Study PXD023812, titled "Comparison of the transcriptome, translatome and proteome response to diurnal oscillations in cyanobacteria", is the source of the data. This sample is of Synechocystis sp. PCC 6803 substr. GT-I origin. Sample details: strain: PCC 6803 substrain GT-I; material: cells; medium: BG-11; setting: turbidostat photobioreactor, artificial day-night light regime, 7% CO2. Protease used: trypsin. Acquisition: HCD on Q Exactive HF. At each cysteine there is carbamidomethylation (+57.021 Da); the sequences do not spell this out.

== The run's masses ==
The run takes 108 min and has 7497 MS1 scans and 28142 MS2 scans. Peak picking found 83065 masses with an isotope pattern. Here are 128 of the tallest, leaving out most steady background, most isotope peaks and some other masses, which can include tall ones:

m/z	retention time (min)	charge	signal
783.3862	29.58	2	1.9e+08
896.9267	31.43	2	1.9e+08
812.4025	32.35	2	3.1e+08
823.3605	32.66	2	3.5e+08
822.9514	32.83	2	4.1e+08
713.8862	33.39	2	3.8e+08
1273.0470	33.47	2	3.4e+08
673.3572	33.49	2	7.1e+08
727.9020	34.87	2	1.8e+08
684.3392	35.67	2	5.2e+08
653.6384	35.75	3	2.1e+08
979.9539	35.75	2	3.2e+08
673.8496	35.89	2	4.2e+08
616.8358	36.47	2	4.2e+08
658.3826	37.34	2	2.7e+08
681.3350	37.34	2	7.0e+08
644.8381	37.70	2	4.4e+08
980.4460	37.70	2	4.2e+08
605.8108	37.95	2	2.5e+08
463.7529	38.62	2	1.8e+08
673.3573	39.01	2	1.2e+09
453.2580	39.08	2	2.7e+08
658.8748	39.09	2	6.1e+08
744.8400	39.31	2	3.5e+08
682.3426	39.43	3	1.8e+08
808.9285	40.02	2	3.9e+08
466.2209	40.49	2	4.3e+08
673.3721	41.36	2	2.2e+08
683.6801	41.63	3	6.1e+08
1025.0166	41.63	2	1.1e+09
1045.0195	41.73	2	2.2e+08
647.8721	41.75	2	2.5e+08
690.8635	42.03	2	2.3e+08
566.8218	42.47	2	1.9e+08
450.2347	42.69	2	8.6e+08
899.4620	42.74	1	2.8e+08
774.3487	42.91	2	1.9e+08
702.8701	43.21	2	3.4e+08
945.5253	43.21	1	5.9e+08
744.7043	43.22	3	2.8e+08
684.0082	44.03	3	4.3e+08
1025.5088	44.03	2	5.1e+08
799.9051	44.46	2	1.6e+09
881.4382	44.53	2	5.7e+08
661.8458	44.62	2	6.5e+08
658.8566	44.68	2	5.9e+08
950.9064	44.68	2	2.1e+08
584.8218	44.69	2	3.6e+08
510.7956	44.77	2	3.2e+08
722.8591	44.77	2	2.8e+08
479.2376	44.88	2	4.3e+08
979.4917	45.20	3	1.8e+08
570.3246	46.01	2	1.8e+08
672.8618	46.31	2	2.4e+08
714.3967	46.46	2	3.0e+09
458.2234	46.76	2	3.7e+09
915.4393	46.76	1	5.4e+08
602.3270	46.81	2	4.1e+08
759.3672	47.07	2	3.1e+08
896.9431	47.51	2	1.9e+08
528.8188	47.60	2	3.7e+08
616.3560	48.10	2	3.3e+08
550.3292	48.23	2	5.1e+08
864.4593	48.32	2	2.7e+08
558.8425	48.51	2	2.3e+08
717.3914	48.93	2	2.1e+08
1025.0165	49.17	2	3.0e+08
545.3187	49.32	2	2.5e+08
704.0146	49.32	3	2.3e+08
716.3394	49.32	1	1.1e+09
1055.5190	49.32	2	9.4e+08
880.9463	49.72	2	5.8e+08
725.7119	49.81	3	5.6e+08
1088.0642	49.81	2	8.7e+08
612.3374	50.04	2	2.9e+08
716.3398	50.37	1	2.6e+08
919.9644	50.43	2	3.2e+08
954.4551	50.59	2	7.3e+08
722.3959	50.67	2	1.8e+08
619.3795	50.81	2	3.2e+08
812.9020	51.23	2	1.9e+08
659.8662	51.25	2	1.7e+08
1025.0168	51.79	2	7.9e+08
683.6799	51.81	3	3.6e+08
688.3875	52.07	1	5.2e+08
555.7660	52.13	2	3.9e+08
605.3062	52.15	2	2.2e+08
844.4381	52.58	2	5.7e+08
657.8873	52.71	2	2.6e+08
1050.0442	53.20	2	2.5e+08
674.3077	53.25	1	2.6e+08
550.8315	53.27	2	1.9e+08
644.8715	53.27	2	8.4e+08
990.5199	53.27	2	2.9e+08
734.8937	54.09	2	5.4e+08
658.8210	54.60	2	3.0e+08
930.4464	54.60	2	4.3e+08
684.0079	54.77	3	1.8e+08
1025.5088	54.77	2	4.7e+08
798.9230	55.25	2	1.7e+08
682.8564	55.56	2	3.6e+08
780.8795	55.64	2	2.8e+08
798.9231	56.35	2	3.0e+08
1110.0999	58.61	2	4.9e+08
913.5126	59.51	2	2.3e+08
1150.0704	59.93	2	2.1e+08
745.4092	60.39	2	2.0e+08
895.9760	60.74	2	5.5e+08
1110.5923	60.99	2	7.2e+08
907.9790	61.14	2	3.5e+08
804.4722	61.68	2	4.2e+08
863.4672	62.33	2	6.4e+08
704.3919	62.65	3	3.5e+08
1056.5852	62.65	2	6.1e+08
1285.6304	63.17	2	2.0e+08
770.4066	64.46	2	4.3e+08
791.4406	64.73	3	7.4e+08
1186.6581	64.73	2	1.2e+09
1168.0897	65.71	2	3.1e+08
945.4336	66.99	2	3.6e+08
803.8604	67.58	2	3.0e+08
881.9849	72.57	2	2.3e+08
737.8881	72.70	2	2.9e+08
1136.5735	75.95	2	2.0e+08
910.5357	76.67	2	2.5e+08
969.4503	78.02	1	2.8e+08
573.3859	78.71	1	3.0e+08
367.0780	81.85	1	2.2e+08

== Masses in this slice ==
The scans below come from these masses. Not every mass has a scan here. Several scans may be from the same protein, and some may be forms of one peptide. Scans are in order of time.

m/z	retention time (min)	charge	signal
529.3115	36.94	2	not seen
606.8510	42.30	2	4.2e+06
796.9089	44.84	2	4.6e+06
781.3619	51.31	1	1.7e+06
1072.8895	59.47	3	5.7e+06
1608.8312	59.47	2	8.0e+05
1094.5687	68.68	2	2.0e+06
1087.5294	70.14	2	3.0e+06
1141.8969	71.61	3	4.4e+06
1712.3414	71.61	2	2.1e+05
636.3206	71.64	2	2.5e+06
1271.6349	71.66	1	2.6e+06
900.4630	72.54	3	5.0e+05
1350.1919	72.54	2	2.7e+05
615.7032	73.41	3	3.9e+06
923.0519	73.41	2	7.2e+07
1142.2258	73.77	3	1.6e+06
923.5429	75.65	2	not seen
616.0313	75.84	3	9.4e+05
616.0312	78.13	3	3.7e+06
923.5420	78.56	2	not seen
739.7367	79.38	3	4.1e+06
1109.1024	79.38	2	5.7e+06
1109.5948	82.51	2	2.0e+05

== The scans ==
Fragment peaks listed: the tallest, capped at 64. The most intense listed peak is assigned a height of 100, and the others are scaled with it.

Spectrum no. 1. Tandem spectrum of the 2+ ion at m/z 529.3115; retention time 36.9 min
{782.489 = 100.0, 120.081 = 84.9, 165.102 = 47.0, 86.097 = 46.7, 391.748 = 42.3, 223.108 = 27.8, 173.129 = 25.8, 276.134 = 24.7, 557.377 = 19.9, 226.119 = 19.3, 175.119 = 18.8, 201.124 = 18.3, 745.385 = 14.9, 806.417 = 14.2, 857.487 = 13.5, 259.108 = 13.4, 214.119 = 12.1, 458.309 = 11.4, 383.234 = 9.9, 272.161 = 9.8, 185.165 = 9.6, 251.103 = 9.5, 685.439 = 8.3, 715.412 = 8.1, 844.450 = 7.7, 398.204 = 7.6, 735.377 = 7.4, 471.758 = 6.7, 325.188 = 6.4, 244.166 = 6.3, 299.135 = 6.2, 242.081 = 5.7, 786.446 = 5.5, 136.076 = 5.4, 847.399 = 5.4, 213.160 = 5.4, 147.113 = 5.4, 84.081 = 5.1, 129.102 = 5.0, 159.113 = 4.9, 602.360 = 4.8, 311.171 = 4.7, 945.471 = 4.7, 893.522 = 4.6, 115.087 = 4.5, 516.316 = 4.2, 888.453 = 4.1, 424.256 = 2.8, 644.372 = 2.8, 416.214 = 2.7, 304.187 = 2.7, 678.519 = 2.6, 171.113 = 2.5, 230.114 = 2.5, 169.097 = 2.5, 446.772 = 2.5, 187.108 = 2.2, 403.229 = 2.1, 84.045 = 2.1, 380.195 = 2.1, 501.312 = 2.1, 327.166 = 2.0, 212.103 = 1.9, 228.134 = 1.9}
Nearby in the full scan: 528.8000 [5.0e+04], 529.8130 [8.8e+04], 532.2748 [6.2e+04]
Peptide: FQPQVVIAR
Assignment confidence: very strong, 99%
Other possibilities: n/a
Source protein: Slr1923 protein (slr1923, P74473)
Explained peaks:
175.119: y1
458.309: y4
557.377: y5
685.439: y6
782.489: y7
391.748: y7^2+
276.134: b2
383.234: y7-NH3^2+
893.522: y8-NH3
259.108: b2-NH3
185.165: internal-VI-CO
213.160: internal-VI
226.119: internal-QP
228.134: internal-QV
325.188: internal-PQV
424.256: internal-PQVV
84.045: imm. Q-NH3
86.097: imm. L/I
120.081: imm. F

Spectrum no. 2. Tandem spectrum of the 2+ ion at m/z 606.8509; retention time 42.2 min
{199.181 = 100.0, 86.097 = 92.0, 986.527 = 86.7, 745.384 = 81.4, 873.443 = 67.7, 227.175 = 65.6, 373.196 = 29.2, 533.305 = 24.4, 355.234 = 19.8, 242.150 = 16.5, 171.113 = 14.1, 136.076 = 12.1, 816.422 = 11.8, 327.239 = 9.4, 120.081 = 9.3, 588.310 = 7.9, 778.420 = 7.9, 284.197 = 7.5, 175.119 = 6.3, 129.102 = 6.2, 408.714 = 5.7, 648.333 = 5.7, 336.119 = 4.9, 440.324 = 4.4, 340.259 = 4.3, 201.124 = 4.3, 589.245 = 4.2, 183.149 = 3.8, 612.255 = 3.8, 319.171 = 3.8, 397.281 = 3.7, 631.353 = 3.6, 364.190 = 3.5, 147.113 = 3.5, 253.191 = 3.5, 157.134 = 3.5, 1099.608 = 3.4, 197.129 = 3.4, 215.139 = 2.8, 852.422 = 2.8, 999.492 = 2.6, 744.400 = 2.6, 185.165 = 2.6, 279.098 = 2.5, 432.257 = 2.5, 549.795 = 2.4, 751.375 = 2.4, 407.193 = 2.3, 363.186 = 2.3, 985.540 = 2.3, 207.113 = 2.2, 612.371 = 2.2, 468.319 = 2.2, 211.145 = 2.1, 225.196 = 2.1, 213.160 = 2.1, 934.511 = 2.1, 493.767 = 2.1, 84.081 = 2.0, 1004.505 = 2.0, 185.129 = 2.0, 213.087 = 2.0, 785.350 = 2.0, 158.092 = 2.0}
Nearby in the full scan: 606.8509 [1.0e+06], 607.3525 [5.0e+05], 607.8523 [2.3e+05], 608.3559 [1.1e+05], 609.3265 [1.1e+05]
Peptide: LLIQEDQVVR
Assignment confidence: very strong, 99%
Other possibilities: n/a
Source protein: Putative biopolymer transport protein ExbB-like 1 (sll0477, Q55834)
Explained peaks:
175.119: y1
745.384: y6
373.196: y6^2+
873.443: y7
986.527: y8
493.767: y8^2+
1099.608: y9
227.175: b2
340.259: b3
468.319: b4
158.092: y1-NH3
364.190: y6-H2O^2+
199.181: a2
440.324: a4
242.150: internal-IQ
355.234: internal-LIQ
86.097: imm. L/I

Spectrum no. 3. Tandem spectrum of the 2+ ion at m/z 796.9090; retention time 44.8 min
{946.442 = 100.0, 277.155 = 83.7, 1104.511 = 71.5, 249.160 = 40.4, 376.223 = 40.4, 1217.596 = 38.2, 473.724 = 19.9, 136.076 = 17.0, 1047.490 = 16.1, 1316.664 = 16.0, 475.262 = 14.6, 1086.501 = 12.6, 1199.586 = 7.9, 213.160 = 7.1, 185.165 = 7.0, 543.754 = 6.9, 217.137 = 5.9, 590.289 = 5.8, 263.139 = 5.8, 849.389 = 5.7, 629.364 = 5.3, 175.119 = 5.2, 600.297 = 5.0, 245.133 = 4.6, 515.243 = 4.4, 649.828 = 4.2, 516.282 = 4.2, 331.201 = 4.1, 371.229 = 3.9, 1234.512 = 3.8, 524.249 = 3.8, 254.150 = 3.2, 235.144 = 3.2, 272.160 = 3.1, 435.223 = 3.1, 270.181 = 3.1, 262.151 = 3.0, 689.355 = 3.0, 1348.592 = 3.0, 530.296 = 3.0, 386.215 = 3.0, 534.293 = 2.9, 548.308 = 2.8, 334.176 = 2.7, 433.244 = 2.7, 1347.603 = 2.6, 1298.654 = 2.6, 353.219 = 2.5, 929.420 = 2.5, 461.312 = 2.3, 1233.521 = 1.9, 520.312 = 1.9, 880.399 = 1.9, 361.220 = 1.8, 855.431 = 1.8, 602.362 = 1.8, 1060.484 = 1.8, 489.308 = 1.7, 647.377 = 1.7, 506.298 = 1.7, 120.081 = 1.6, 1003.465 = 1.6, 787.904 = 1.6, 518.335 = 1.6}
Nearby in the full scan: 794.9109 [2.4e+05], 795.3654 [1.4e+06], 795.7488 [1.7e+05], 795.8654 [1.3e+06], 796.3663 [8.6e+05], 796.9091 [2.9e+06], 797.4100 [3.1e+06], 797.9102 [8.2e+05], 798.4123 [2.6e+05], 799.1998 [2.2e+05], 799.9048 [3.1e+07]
Peptide: LYVLGTPCVDNVSR
Assignment confidence: very strong, 99%
Other possibilities: n/a
Source protein: Slr1923 protein (slr1923, P74473)
Explained peaks:
175.119: y1
262.151: y2
361.220: y3
475.262: y4
590.289: y5
689.355: y6
849.389: y7
946.442: y8
473.724: y8^2+
1047.490: y9
524.249: y9^2+
1104.511: y10
1217.596: y11
1316.664: y12
277.155: b2
376.223: b3
489.308: b4
647.377: b6
929.420: y8-NH3
515.243: y9-H2O^2+
1086.501: y10-H2O
543.754: y10-H2O^2+
1199.586: y11-H2O
600.297: y11-H2O^2+
1298.654: y12-H2O
649.828: y12-H2O^2+
629.364: b6-H2O
249.160: a2
461.312: a4
787.904: precursor-H2O^2+
185.165: internal-VL-CO
213.160: internal-VL
235.144: internal-YV-CO
254.150: internal-LGT-H2O
263.139: internal-YV
270.181: internal-VLG
272.160: internal-LGT
371.229: internal-VLGT
433.244: internal-YVLG
136.076: imm. Y

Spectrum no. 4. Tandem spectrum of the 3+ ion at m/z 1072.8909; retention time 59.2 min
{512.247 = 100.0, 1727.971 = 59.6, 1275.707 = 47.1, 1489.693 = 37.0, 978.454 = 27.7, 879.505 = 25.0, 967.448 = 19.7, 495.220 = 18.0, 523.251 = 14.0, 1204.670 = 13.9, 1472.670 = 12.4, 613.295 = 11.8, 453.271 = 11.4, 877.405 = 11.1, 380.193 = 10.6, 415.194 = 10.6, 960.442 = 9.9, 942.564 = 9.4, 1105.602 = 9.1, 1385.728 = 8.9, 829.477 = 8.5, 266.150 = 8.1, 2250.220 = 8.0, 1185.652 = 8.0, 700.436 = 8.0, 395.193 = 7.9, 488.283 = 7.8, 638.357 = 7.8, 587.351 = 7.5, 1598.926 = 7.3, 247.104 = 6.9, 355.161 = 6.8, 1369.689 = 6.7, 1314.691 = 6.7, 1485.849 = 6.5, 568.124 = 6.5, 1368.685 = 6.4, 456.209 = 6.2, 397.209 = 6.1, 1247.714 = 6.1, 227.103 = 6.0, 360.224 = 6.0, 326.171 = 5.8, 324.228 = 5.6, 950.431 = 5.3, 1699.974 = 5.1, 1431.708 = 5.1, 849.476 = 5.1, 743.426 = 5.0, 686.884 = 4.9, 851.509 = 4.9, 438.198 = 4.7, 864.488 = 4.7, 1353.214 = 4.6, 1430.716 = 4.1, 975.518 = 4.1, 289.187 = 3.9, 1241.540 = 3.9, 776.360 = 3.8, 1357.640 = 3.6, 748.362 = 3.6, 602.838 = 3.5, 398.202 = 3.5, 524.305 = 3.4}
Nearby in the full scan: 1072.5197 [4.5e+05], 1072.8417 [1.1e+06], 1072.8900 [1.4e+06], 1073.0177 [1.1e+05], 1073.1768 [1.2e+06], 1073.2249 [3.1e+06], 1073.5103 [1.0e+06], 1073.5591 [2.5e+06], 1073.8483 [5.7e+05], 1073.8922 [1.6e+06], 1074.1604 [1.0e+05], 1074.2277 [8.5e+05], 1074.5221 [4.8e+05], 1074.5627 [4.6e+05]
Peptide: GVLDRPAGIPEVAPILEPPAEGAPGAETPPANN
Assignment confidence: strong, 90%
Other possibilities: n/a
Source protein: Slr1275 protein (slr1275, P74187)
Explained peaks:
247.104: y2
415.194: y4
512.247: y5
613.295: y6
967.448: y10
1489.693: y16
638.357: b6
879.505: b9
1105.602: b11
1204.670: b12
602.838: b12^2+
1275.707: b13
686.884: b14^2+
1485.849: b15
743.426: b15^2+
1598.926: b16
1727.971: b17
864.488: b17^2+
2250.220: b23
1353.214: b28^2+
495.220: y5-NH3
950.431: y10-NH3
1472.670: y16-NH3
851.509: a9
1247.714: a13
1699.974: a17
227.103: internal-PE
266.150: internal-PPA
324.228: internal-PIL
326.171: internal-PEV
355.161: internal-PAEG
380.193: internal-PPAN
395.193: internal-EPPA
397.209: internal-GIPE
453.271: internal-PILE
456.209: internal-PGAET
523.251: internal-PPAEGA

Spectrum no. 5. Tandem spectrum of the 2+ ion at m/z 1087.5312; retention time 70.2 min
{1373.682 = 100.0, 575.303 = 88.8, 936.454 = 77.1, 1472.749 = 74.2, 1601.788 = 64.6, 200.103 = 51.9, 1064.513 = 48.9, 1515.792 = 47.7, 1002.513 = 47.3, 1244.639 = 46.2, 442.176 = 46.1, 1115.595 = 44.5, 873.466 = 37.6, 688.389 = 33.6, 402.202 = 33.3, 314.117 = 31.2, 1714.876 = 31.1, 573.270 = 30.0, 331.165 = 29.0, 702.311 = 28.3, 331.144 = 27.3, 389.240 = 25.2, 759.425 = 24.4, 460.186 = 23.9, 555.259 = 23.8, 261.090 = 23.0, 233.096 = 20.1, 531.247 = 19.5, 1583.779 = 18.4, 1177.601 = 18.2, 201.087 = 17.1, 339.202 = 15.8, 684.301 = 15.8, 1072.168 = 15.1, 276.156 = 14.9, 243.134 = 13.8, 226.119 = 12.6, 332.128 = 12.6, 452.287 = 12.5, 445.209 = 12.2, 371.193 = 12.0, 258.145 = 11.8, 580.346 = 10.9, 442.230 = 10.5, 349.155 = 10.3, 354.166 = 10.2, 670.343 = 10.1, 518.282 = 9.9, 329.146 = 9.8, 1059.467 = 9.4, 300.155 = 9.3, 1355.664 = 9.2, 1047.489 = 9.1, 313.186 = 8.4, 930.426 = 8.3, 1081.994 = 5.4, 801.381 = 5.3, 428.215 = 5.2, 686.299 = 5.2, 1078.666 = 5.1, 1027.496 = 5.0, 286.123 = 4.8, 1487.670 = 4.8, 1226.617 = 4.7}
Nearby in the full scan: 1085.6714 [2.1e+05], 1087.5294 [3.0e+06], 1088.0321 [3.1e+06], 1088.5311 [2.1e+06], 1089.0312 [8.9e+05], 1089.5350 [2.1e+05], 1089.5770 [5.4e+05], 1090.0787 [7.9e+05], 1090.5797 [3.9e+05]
Peptide: EMAQLEVEELENAIGELEK
Assignment confidence: very strong, 99%
Other possibilities: n/a
Source protein: Peptide chain release factor 1 (prfA, P74707)
Explained peaks:
276.156: y2
389.240: y3
518.282: y4
575.303: y5
688.389: y6
759.425: y7
873.466: y8
1002.513: y9
1115.595: y10
1244.639: y11
1373.682: y12
1472.749: y13
1601.788: y14
1714.876: y15
261.090: b2
332.128: b3
460.186: b4
573.270: b5
702.311: b6
801.381: b7
930.426: b8
1059.467: b9
258.145: y2-H2O
1226.617: y11-H2O
1355.664: y12-H2O
1583.779: y14-H2O
314.117: b3-H2O
442.176: b4-H2O
555.259: b5-H2O
684.301: b6-H2O
233.096: a2
200.103: internal-AQ
243.134: internal-LE
300.155: internal-IGE
313.186: internal-AQL
331.144: internal-MAQ
371.193: internal-QLE
428.215: internal-LENA
442.230: internal-AQLE

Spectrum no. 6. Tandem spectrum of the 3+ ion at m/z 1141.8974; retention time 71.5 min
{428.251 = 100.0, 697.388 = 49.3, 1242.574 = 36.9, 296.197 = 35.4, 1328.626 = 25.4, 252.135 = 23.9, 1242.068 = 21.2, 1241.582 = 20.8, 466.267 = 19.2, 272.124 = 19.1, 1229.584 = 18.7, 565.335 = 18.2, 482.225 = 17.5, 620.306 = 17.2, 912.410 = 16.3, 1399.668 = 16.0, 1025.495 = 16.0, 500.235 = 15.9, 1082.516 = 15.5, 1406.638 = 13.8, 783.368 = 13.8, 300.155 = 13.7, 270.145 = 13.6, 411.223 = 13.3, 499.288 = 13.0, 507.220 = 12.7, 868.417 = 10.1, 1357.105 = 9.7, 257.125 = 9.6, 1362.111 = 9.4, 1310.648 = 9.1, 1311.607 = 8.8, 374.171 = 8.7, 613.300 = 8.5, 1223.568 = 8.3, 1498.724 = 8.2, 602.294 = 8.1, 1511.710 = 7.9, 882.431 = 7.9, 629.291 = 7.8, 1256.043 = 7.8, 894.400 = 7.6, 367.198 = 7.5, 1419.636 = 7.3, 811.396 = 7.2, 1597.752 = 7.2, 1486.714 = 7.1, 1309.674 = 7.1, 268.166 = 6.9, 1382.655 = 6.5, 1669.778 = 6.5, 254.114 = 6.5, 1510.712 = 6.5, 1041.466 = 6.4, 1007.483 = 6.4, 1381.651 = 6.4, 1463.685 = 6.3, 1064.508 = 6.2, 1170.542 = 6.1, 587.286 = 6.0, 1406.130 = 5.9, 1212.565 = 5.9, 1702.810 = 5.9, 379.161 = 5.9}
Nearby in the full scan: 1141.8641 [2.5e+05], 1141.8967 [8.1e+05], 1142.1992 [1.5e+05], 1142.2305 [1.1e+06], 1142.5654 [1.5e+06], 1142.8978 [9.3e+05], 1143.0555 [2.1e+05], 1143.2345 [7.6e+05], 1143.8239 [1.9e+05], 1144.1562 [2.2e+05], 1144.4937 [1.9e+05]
Peptide: SYQQLYELGFVASPFEGPTPTGTNAAPTAPVVN
Assignment confidence: strong, 90%
Other possibilities: n/a
Source protein: Slr1160 protein (slr1160, P74233)
Explained peaks:
428.251: y4
499.288: y5
697.388: y7
1309.674: y14
379.161: b3
507.220: b4
620.306: b5
783.368: b6
912.410: b7
1025.495: b8
1082.516: b9
1229.584: b10
1486.714: b13
411.223: y4-NH3
602.294: b5-H2O
894.400: b7-H2O
1007.483: b8-H2O
1064.508: b9-H2O
1212.565: b10-NH3
1310.648: b11-H2O
1382.655: b12-NH3
252.135: internal-APT-H2O
257.125: internal-QQ
268.166: internal-APV
270.145: internal-APT
296.197: internal-PVV
300.155: internal-ELG
367.198: internal-PTAP
374.171: internal-PFE
466.267: internal-PTAPV
565.335: internal-PTAPVV
629.291: internal-PFEGPT

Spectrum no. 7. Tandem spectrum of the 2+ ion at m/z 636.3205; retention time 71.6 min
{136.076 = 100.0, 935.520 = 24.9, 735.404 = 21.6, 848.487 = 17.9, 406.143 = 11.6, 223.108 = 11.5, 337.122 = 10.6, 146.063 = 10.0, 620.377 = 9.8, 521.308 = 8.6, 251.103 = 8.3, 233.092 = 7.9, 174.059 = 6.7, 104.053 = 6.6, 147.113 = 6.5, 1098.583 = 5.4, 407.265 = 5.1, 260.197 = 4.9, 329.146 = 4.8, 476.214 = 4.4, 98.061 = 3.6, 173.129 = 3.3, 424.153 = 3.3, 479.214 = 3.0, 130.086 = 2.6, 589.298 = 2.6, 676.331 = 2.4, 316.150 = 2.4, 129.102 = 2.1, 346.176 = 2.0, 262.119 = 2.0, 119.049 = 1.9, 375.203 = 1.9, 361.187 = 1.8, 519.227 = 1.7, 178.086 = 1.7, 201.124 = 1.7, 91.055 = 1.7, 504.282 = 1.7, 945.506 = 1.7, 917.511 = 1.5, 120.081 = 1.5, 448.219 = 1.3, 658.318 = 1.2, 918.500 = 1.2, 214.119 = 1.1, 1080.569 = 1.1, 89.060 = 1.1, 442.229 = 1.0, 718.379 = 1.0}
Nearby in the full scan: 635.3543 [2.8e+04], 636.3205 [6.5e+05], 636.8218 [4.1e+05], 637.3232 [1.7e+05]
Peptide: [Acetyl]-MYSLDVNFLK
Assignment confidence: very strong, 99%
Other possibilities: n/a
Source protein: Slr1275 protein (slr1275, P74187)
Explained peaks:
147.113: y1
260.197: y2
407.265: y3
521.308: y4
620.377: y5
735.404: y6
848.487: y7
935.520: y8
1098.583: y9
174.059: b1
337.122: b2
424.153: b3
129.102: y1-H2O
130.086: y1-NH3
504.282: y4-NH3
718.379: y6-NH3
917.511: y8-H2O
918.500: y8-NH3
1080.569: y9-H2O
406.143: b3-H2O
519.227: b4-H2O
146.063: a1
173.129: internal-SL-CO
201.124: internal-SL
214.119: internal-VN
223.108: internal-YS-CO
233.092: internal-YS-H2O
251.103: internal-YS
262.119: internal-NF
316.150: internal-SLD
329.146: internal-DVN
361.187: internal-VNF
375.203: internal-NFL
442.229: internal-LDVN
476.214: internal-DVNF
479.214: internal-YSLD
104.053: imm. M
120.081: imm. F
136.076: imm. Y

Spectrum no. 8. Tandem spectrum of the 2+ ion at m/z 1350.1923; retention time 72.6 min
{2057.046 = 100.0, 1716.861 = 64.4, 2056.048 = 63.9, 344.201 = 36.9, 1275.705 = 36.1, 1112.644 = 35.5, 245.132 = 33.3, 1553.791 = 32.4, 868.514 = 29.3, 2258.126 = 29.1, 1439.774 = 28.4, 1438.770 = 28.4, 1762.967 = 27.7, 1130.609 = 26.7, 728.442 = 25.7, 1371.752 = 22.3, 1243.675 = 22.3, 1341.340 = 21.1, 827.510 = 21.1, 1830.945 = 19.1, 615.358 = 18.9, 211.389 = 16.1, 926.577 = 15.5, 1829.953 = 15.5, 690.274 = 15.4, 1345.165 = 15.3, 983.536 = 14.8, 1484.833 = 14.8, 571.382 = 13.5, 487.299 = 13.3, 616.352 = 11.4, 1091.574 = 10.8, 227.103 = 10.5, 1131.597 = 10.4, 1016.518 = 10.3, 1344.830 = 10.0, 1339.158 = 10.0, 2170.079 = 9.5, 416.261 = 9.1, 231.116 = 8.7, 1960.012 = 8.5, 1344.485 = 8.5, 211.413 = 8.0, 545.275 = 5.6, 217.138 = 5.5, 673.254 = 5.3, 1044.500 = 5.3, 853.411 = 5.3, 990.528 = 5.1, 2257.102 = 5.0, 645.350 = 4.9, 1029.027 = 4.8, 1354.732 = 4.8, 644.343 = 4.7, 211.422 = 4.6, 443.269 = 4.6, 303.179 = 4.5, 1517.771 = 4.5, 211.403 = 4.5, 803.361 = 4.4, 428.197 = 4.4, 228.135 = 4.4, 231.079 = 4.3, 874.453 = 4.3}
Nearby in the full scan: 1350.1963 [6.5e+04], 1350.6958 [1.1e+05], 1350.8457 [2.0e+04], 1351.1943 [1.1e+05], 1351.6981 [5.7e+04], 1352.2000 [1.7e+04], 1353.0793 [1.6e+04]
Peptide: IMVVSNPEIYDYYGEVVIQALQR
Assignment confidence: very strong, 99%
Other possibilities: n/a
Source protein: 3-dehydroquinate synthase (aroB, P73997)
Explained peaks:
303.179: y2
416.261: y3
487.299: y4
615.358: y5
728.442: y6
827.510: y7
926.577: y8
1112.644: y10
1275.705: y11
1438.770: y12
1553.791: y13
1716.861: y14
1829.953: y15
2056.048: y17
2170.079: y18
2257.102: y19
245.132: b2
344.201: b3
443.269: b4
644.343: b6
853.411: b8-NH3
217.138: a2
616.352: a6
227.103: internal-PE
231.116: internal-MV
1439.774: y12 M+1
1830.945: y15 M+1
2057.046: y17 M+1

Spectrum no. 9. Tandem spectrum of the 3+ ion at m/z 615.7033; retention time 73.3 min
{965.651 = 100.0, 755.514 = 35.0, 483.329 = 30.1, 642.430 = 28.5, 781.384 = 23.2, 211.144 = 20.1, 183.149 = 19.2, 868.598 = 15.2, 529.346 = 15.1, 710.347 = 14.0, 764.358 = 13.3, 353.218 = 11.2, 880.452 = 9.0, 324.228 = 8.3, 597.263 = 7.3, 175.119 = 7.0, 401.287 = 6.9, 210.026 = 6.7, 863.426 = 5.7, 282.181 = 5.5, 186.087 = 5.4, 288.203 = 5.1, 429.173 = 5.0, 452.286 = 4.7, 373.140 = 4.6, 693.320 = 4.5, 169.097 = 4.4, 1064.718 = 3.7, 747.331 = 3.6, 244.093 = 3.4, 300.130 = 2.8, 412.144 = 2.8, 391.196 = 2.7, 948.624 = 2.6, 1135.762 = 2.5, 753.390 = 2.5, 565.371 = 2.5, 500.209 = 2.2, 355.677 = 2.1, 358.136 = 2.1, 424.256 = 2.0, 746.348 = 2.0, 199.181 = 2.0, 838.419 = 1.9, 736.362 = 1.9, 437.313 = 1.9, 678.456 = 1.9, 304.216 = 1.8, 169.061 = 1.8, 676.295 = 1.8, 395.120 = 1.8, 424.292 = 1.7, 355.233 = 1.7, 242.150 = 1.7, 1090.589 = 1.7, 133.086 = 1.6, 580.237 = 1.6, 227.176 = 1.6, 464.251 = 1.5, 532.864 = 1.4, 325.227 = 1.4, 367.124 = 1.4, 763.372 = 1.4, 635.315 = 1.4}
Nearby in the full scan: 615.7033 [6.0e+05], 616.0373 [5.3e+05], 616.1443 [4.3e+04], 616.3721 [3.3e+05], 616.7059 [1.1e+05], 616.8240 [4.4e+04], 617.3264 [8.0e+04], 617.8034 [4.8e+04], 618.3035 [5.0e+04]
Peptide: ANNEPALAVPLLLQIIR
Assignment confidence: very strong, 99%
Other possibilities: n/a
Source protein: Slr1160 protein (slr1160, P74233)
Explained peaks:
175.119: y1
288.203: y2
401.287: y3
529.346: y4
642.430: y5
755.514: y6
868.598: y7
965.651: y8
483.329: y8^2+
1064.718: y9
532.864: y9^2+
1135.762: y10
186.087: b2
300.130: b3
429.173: b4
597.263: b6
710.347: b7
781.384: b8
880.452: b9
1090.589: b11
948.624: y8-NH3
169.061: b2-NH3
412.144: b4-NH3
580.237: b6-NH3
693.320: b7-NH3
763.372: b8-H2O
764.358: b8-NH3
863.426: b9-NH3
753.390: a8
169.097: internal-PA
183.149: internal-PL-CO
199.181: internal-LL-CO
211.144: internal-PL
227.176: internal-LL
242.150: internal-LQ
244.093: internal-NE
282.181: internal-PAL
324.228: internal-PLL
353.218: internal-PALA
355.233: internal-LLQ
358.136: internal-NNE
437.313: internal-PLLL
452.286: internal-PALAV
565.371: internal-PLLLQ
678.456: internal-PLLLQI

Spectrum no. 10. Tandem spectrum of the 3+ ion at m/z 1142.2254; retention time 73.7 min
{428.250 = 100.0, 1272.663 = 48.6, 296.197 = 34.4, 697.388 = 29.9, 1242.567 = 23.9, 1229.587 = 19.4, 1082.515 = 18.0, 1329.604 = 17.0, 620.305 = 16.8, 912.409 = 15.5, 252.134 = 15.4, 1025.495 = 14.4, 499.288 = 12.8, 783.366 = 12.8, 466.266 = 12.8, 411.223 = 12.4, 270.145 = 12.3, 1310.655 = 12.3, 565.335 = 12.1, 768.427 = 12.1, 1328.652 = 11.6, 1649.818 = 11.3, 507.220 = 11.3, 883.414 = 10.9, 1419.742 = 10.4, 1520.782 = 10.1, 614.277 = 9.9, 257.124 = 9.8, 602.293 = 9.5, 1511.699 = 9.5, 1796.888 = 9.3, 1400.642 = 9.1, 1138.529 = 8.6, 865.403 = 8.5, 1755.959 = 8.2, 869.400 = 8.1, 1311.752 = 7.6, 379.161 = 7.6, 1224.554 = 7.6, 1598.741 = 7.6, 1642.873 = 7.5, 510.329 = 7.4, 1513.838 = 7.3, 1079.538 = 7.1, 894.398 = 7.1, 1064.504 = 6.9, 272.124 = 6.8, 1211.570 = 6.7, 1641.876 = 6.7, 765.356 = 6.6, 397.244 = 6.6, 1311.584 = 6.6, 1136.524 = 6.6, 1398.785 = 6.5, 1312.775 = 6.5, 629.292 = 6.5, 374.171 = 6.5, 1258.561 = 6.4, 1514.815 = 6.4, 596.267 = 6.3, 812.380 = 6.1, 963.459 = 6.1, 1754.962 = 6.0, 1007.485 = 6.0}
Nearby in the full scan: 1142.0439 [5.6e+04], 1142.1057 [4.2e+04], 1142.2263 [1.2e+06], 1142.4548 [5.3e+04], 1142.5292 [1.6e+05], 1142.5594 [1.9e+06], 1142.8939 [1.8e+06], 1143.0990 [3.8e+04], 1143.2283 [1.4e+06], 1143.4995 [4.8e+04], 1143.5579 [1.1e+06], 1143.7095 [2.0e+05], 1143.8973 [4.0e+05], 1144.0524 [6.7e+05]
Against scan 6, the neutral mass is about 0.98 Da heavier. The peaks in common include that scan's b6, b7, b8, b9, b10, y4, y5 and y7. Shifted by that mass: that scan's y14 to 1310.655.
Peptide: SYQQLYELGFVASPFEGPTPTGTN[Deamidated]AAPTAPVVN
Assignment confidence: moderate, 75%
Other possibilities: something unlisted (very weak, 25%)
Source protein: Slr1160 protein (slr1160, P74233), if the peptide is right
Explained peaks:
428.250: y4
499.288: y5
697.388: y7
768.427: y8
1310.655: y14
379.161: b3
507.220: b4
620.305: b5
783.366: b6
912.409: b7
1025.495: b8
1082.515: b9
1229.587: b10
1328.652: b11
411.223: y4-NH3
602.293: b5-H2O
765.356: b6-H2O
894.398: b7-H2O
1007.485: b8-H2O
1064.504: b9-H2O
1211.570: b10-H2O
252.134: internal-APT-H2O
257.124: internal-QQ
270.145: internal-APT
296.197: internal-PVV
374.171: internal-PFE
466.266: internal-PTAPV
565.335: internal-PTAPVV
629.292: internal-PFEGPT

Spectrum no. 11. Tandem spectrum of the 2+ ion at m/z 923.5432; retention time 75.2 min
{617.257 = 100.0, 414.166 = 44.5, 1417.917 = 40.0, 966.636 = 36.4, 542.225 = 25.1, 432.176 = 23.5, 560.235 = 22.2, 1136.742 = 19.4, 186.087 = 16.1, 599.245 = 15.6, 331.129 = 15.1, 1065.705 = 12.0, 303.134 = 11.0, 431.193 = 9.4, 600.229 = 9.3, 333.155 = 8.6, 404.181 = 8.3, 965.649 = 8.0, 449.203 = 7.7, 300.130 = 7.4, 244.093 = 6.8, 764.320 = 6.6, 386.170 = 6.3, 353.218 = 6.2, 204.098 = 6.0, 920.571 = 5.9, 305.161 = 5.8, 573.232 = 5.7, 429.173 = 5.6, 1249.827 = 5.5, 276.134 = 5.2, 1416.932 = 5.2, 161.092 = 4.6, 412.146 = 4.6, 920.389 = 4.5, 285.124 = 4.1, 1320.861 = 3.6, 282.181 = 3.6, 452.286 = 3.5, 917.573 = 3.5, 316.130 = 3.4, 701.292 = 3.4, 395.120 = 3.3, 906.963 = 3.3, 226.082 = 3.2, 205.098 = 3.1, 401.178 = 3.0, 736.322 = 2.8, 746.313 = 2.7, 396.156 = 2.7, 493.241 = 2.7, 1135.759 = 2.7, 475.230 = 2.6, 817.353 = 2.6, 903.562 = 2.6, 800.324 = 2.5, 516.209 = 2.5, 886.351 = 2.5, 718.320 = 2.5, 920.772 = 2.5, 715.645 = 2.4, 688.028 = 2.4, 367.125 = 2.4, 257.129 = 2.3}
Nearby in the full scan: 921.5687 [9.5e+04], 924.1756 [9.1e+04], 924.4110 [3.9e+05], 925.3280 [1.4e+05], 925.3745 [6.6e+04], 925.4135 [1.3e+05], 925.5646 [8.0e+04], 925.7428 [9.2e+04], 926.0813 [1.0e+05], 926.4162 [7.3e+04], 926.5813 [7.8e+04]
Against scan 9, the neutral mass is about 0.98 Da heavier. The peaks in common include that scan's b2, b3 and b4. Shifted by that mass: that scan's y8 to 966.636, y9 to 1065.705, y10 to 1136.742.
Peptide: ANNEPALAVPLLLQ[Deamidated]IIR
Assignment confidence: strong, 90%
Other possibilities: n/a
Source protein: Slr1160 protein (slr1160, P74233)
Explained peaks:
966.636: y8
1065.705: y9
1136.742: y10
1249.827: y11
1320.861: y12
1417.917: y13
186.087: b2
300.130: b3
429.173: b4
412.146: b4-NH3
401.178: a4
282.181: internal-PAL
353.218: internal-PALA
452.286: internal-PALAV

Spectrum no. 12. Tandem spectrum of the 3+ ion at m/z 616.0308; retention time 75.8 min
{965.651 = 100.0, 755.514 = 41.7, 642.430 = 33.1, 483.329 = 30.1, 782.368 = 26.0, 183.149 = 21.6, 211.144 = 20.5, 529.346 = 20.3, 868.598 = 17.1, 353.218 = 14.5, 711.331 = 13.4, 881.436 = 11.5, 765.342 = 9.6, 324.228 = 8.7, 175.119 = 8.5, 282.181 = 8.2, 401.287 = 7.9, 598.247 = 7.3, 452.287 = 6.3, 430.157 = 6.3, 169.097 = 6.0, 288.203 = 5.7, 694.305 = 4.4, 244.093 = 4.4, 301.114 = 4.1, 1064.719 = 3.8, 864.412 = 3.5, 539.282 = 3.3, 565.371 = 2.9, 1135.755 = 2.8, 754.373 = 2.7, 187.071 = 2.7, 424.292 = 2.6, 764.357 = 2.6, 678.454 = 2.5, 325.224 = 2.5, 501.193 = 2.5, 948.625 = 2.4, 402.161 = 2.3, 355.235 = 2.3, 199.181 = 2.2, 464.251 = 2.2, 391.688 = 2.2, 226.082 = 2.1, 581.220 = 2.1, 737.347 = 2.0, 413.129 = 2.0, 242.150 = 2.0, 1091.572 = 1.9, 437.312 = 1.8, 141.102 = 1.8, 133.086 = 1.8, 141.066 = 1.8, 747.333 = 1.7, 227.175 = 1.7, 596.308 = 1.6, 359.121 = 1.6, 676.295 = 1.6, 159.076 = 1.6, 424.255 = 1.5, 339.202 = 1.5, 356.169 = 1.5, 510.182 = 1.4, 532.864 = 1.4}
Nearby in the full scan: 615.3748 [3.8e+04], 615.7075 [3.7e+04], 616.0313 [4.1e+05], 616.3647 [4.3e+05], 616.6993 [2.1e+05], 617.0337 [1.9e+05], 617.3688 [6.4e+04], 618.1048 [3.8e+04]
Against scan 9, this peptide measures about 0.98 Da heavier. The peaks in common include that scan's y5, y6, y7, y8, y8^2+, y9, y9^2+ and y10. Moved by the same mass: scan 9's b2 to 187.071, b3 to 301.114, b4 to 430.157, b6 to 598.247, b7 to 711.331.
Peptide: AN[Deamidated]NEPALAVPLLLQIIR
Assignment confidence: strong, 95%
Other possibilities: n/a
Source protein: Slr1160 protein (slr1160, P74233)
Explained peaks:
175.119: y1
288.203: y2
401.287: y3
529.346: y4
642.430: y5
755.514: y6
868.598: y7
965.651: y8
483.329: y8^2+
1064.719: y9
532.864: y9^2+
1135.755: y10
187.071: b2
301.114: b3
430.157: b4
598.247: b6
711.331: b7
782.368: b8
881.436: b9
1091.572: b11
948.625: y8-NH3
413.129: b4-NH3
510.182: b5-NH3
581.220: b6-NH3
694.305: b7-NH3
764.357: b8-H2O
765.342: b8-NH3
864.412: b9-NH3
159.076: a2
402.161: a4
754.373: a8
141.102: internal-PA-CO
169.097: internal-PA
183.149: internal-PL-CO
199.181: internal-LL-CO
211.144: internal-PL
226.082: internal-NE-H2O
227.175: internal-LL
242.150: internal-LQ
244.093: internal-NE
282.181: internal-PAL
324.228: internal-PLL
353.218: internal-PALA
355.235: internal-LLQ
359.121: internal-N[Deamidated]NE
437.312: internal-PLLL
452.287: internal-PALAV
565.371: internal-PLLLQ
678.454: internal-PLLLQI

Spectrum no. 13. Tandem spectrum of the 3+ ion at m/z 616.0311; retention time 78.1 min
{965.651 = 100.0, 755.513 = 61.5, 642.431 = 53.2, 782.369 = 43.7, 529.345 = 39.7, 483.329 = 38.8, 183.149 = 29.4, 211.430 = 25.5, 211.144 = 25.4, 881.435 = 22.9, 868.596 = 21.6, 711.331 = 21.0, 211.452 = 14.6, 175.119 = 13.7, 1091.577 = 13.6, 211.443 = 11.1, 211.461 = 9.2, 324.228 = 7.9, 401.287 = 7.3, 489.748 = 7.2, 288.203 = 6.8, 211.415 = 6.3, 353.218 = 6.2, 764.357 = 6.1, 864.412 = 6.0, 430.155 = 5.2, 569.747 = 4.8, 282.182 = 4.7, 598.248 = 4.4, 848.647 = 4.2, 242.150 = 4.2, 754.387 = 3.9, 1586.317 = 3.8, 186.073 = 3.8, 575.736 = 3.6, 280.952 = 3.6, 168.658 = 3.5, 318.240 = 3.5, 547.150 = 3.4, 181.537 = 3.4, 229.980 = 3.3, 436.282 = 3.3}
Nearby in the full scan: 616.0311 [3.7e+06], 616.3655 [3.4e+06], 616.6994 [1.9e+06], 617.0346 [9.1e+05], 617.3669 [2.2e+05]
Same precursor as scan 12, but 2 min later. The peaks in common include scan 12's y2, y3, y4, y5, y6, y7, y8 and y8^2+.
Peptide: AN[Deamidated]NEPALAVPLLLQIIR
Assignment confidence: weak, 50%
Other possibilities: ANN[Deamidated]EPALAVPLLLQIIR (weak, 45%)
Too few site-determining ions to place the modification firmly.
Source protein: Slr1160 protein (slr1160, P74233)
Explained peaks, assuming the first:
175.119: y1
288.203: y2
401.287: y3
529.345: y4
642.431: y5
755.513: y6
868.596: y7
965.651: y8
483.329: y8^2+
430.155: b4
598.248: b6
711.331: b7
782.369: b8
881.435: b9
1091.577: b11
764.357: b8-H2O
864.412: b9-NH3
183.149: internal-PL-CO
211.144: internal-PL
242.150: internal-LQ
282.182: internal-PAL
324.228: internal-PLL
353.218: internal-PALA

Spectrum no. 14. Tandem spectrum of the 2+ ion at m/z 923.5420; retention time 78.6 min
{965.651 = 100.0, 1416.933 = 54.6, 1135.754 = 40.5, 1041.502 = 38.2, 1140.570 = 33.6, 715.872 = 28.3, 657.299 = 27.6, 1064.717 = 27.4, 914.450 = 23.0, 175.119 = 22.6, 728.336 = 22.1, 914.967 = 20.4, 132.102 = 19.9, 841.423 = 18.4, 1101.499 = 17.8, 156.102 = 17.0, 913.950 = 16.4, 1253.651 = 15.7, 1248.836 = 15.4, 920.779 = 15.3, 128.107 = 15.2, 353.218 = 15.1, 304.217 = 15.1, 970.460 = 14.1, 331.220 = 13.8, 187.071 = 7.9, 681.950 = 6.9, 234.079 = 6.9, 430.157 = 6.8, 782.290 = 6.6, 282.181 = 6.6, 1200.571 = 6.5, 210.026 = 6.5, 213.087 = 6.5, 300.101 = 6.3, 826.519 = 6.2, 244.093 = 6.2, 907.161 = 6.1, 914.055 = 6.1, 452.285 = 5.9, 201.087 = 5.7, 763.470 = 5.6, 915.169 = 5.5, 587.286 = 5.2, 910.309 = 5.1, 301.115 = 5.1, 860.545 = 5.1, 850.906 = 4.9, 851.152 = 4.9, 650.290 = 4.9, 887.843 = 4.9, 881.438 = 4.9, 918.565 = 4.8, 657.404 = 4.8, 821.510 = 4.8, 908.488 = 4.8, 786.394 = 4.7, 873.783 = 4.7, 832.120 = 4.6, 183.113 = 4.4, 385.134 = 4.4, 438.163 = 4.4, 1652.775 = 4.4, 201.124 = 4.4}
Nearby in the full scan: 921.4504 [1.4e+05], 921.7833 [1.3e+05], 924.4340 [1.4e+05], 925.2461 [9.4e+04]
The same neutral mass as scan 12, in a different charge state, but 3 min later. Recurring here: that scan's b2, b3, b4, b9, y1, y8, y9 and y10.
Peptide: AN[Deamidated]NEPALAVPLLLQIIR
Assignment confidence: strong, 95%
Other possibilities: n/a
Source protein: Slr1160 protein (slr1160, P74233)
Explained peaks:
175.119: y1
965.651: y8
1064.717: y9
1135.754: y10
1248.836: y11
1416.933: y13
187.071: b2
301.115: b3
430.157: b4
881.438: b9
821.510: y15-H2O^2+
282.181: internal-PAL
353.218: internal-PALA
452.285: internal-PALAV

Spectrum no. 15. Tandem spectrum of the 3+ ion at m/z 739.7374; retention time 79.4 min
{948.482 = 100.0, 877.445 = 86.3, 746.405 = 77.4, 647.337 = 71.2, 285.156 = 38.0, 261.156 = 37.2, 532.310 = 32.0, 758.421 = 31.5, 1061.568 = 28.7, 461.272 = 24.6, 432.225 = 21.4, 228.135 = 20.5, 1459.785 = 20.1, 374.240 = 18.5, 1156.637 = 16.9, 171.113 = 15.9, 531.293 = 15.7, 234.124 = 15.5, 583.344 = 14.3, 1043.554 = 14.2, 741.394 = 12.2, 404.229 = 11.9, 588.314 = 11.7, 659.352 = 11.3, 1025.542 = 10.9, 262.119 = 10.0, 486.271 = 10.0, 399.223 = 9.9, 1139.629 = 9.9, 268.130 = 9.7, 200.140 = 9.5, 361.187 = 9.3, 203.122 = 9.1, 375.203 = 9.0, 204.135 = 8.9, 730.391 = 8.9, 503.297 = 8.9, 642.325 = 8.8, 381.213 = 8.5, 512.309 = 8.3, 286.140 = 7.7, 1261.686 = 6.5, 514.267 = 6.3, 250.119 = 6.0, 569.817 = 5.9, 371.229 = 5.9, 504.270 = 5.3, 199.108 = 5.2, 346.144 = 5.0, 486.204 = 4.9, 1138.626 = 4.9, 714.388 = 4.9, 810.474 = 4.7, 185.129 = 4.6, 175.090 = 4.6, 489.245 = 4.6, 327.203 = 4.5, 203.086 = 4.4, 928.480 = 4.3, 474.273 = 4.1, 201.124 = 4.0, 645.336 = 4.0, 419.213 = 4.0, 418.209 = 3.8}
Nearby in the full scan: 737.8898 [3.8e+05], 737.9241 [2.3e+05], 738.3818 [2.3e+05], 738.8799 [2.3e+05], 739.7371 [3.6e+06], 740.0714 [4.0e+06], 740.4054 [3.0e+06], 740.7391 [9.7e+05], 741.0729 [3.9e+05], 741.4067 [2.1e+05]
Peptide: GINFVQVPTSLLAMVDASIGGK
Assignment confidence: very strong, 99%
Other possibilities: n/a
Source protein: 3-dehydroquinate synthase (aroB, P73997)
Explained peaks:
204.135: y2
261.156: y3
374.240: y4
461.272: y5
532.310: y6
647.337: y7
746.405: y8
877.445: y9
948.482: y10
1061.568: y11
1261.686: y13
1459.785: y15
730.391: y15^2+
171.113: b2
285.156: b3
432.225: b4
531.293: b5
659.352: b6
758.421: b7
1043.554: b10
1156.637: b11
268.130: b3-NH3
514.267: b5-NH3
642.325: b6-NH3
741.394: b7-NH3
1025.542: b10-H2O
1138.626: b11-H2O
404.229: a4
503.297: a5
175.090: internal-AM-CO
185.129: internal-LA
199.108: internal-PT
200.140: internal-IN-CO
201.124: internal-SL
203.086: internal-AM
228.135: internal-IN
234.124: internal-NF-CO
262.119: internal-NF
286.140: internal-PTS
327.203: internal-VQV
346.144: internal-MVD
361.187: internal-NFV
375.203: internal-INF
399.223: internal-PTSL
474.273: internal-INFV
489.245: internal-NFVQ
512.309: internal-PTSLL
583.344: internal-PTSLLA

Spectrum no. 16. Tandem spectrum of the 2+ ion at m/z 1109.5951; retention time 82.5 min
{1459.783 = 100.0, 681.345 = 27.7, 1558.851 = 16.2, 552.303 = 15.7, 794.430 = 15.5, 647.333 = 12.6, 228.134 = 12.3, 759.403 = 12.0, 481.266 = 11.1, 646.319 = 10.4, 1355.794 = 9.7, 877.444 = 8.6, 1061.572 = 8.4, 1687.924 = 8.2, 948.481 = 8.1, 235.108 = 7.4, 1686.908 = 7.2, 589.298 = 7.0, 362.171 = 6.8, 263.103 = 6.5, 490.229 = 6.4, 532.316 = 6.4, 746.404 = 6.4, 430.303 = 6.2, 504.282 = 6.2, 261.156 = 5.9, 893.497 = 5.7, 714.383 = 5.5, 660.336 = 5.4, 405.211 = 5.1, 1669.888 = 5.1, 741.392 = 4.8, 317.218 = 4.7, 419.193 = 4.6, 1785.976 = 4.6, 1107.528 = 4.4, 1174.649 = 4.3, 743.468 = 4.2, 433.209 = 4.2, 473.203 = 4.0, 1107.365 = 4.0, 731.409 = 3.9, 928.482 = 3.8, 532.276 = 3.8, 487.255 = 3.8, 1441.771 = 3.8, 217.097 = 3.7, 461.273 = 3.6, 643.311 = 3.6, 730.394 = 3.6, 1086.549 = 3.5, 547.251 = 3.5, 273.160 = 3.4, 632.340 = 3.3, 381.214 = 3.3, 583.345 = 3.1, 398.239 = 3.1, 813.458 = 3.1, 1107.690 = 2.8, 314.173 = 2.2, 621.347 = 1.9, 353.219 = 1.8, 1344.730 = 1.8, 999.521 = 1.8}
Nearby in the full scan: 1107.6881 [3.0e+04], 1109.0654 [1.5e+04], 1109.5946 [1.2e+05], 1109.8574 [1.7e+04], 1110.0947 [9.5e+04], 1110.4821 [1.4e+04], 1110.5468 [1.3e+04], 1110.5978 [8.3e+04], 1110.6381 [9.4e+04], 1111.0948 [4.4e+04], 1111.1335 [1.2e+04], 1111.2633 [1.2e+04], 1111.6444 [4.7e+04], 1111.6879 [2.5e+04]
Compared with scan 15, the neutral mass is about 0.99 Da heavier. The peaks in common include that scan's y5, y7, y8, y9, y10, y11, y15 and y15^2+. Shifted by that mass: scan 15's b4 to 433.209, b5 to 532.276, b6 to 660.336, b7 to 759.403.
Peptide: GIN[Deamidated]FVQVPTSLLAMVDASIGGK
Assignment confidence: strong, 95%
Other possibilities: n/a
Source protein: 3-dehydroquinate synthase (aroB, P73997)
Explained peaks:
261.156: y3
461.273: y5
647.333: y7
746.404: y8
877.444: y9
948.481: y10
1061.572: y11
1174.649: y12
1459.783: y15
730.394: y15^2+
1558.851: y16
1785.976: y18
893.497: y18^2+
433.209: b4
532.276: b5
660.336: b6
759.403: b7
1344.730: y14-H2O
1441.771: y15-H2O
1669.888: y17-NH3
643.311: b6-NH3
741.392: b7-H2O
405.211: a4
504.282: a5
632.340: a6
731.409: a7
228.134: internal-VQ
235.108: internal-N[Deamidated]F-CO
263.103: internal-N[Deamidated]F
362.171: internal-N[Deamidated]FV
490.229: internal-N[Deamidated]FVQ
583.345: internal-PTSLLA

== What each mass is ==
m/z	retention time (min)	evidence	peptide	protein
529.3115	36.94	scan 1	FQPQVVIAR	Slr1923 protein (P74473)
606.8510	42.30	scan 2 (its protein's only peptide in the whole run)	LLIQEDQVVR	sll0477 (rests on one peptide)
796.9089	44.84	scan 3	LYVLGTPCVDNVSR	Slr1923 protein (P74473)
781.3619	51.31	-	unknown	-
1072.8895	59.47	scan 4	GVLDRPAGIPEVAPILEPPAEGAPGAETPPANN	Slr1275 protein (P74187)
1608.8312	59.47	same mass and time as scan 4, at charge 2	GVLDRPAGIPEVAPILEPPAEGAPGAETPPANN	Slr1275 protein (P74187)
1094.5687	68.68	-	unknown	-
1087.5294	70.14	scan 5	EMAQLEVEELENAIGELEK	prfA
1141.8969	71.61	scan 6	SYQQLYELGFVASPFEGPTPTGTNAAPTAPVVN	Slr1160 protein (P74233)
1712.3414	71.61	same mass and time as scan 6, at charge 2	SYQQLYELGFVASPFEGPTPTGTNAAPTAPVVN	Slr1160 protein (P74233)
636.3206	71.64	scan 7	[Acetyl]-MYSLDVNFLK	Slr1275 protein (P74187)
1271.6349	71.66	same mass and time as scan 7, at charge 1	[Acetyl]-MYSLDVNFLK	Slr1275 protein (P74187)
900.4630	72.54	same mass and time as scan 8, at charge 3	IMVVSNPEIYDYYGEVVIQALQR	aroB
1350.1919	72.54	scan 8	IMVVSNPEIYDYYGEVVIQALQR	aroB
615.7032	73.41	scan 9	ANNEPALAVPLLLQIIR	Slr1160 protein (P74233)
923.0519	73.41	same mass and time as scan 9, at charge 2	ANNEPALAVPLLLQIIR	Slr1160 protein (P74233)
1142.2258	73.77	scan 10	SYQQLYELGFVASPFEGPTPTGTN[Deamidated]AAPTAPVVN (uncertain)	Slr1160 protein (P74233), if the peptide is right
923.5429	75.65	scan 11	ANNEPALAVPLLLQ[Deamidated]IIR	Slr1160 protein (P74233)
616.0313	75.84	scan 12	AN[Deamidated]NEPALAVPLLLQIIR	Slr1160 protein (P74233)
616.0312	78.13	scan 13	AN[Deamidated]NEPALAVPLLLQIIR (site uncertain)	Slr1160 protein (P74233)
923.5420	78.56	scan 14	AN[Deamidated]NEPALAVPLLLQIIR	Slr1160 protein (P74233)
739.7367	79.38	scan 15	GINFVQVPTSLLAMVDASIGGK	aroB
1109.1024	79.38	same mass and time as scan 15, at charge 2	GINFVQVPTSLLAMVDASIGGK	aroB
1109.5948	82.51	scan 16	GIN[Deamidated]FVQVPTSLLAMVDASIGGK	aroB

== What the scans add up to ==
- Scans 1 and 3: 2 peptides of Slr1923 protein (slr1923, P74473). These scans cover residues 123-131 and 188-201 of its 398 residues.
- Scans 4 and 7: 2 peptides of Slr1275 protein (slr1275, P74187). These scans cover residues 1-10 and 252-284 of its 284 residues.
- Scans 6, 9, 11, 12, 13 and 14: 2 peptides of Slr1160 protein (slr1160, P74233). These scans cover residues 144-160 and 172-204 of its 204 residues. Scan 10 may belong here too.
- Scans 8, 15 and 16: 2 peptides of 3-dehydroquinate synthase (aroB, P73997). These scans cover residues 39-61 and 123-144 of its 361 residues.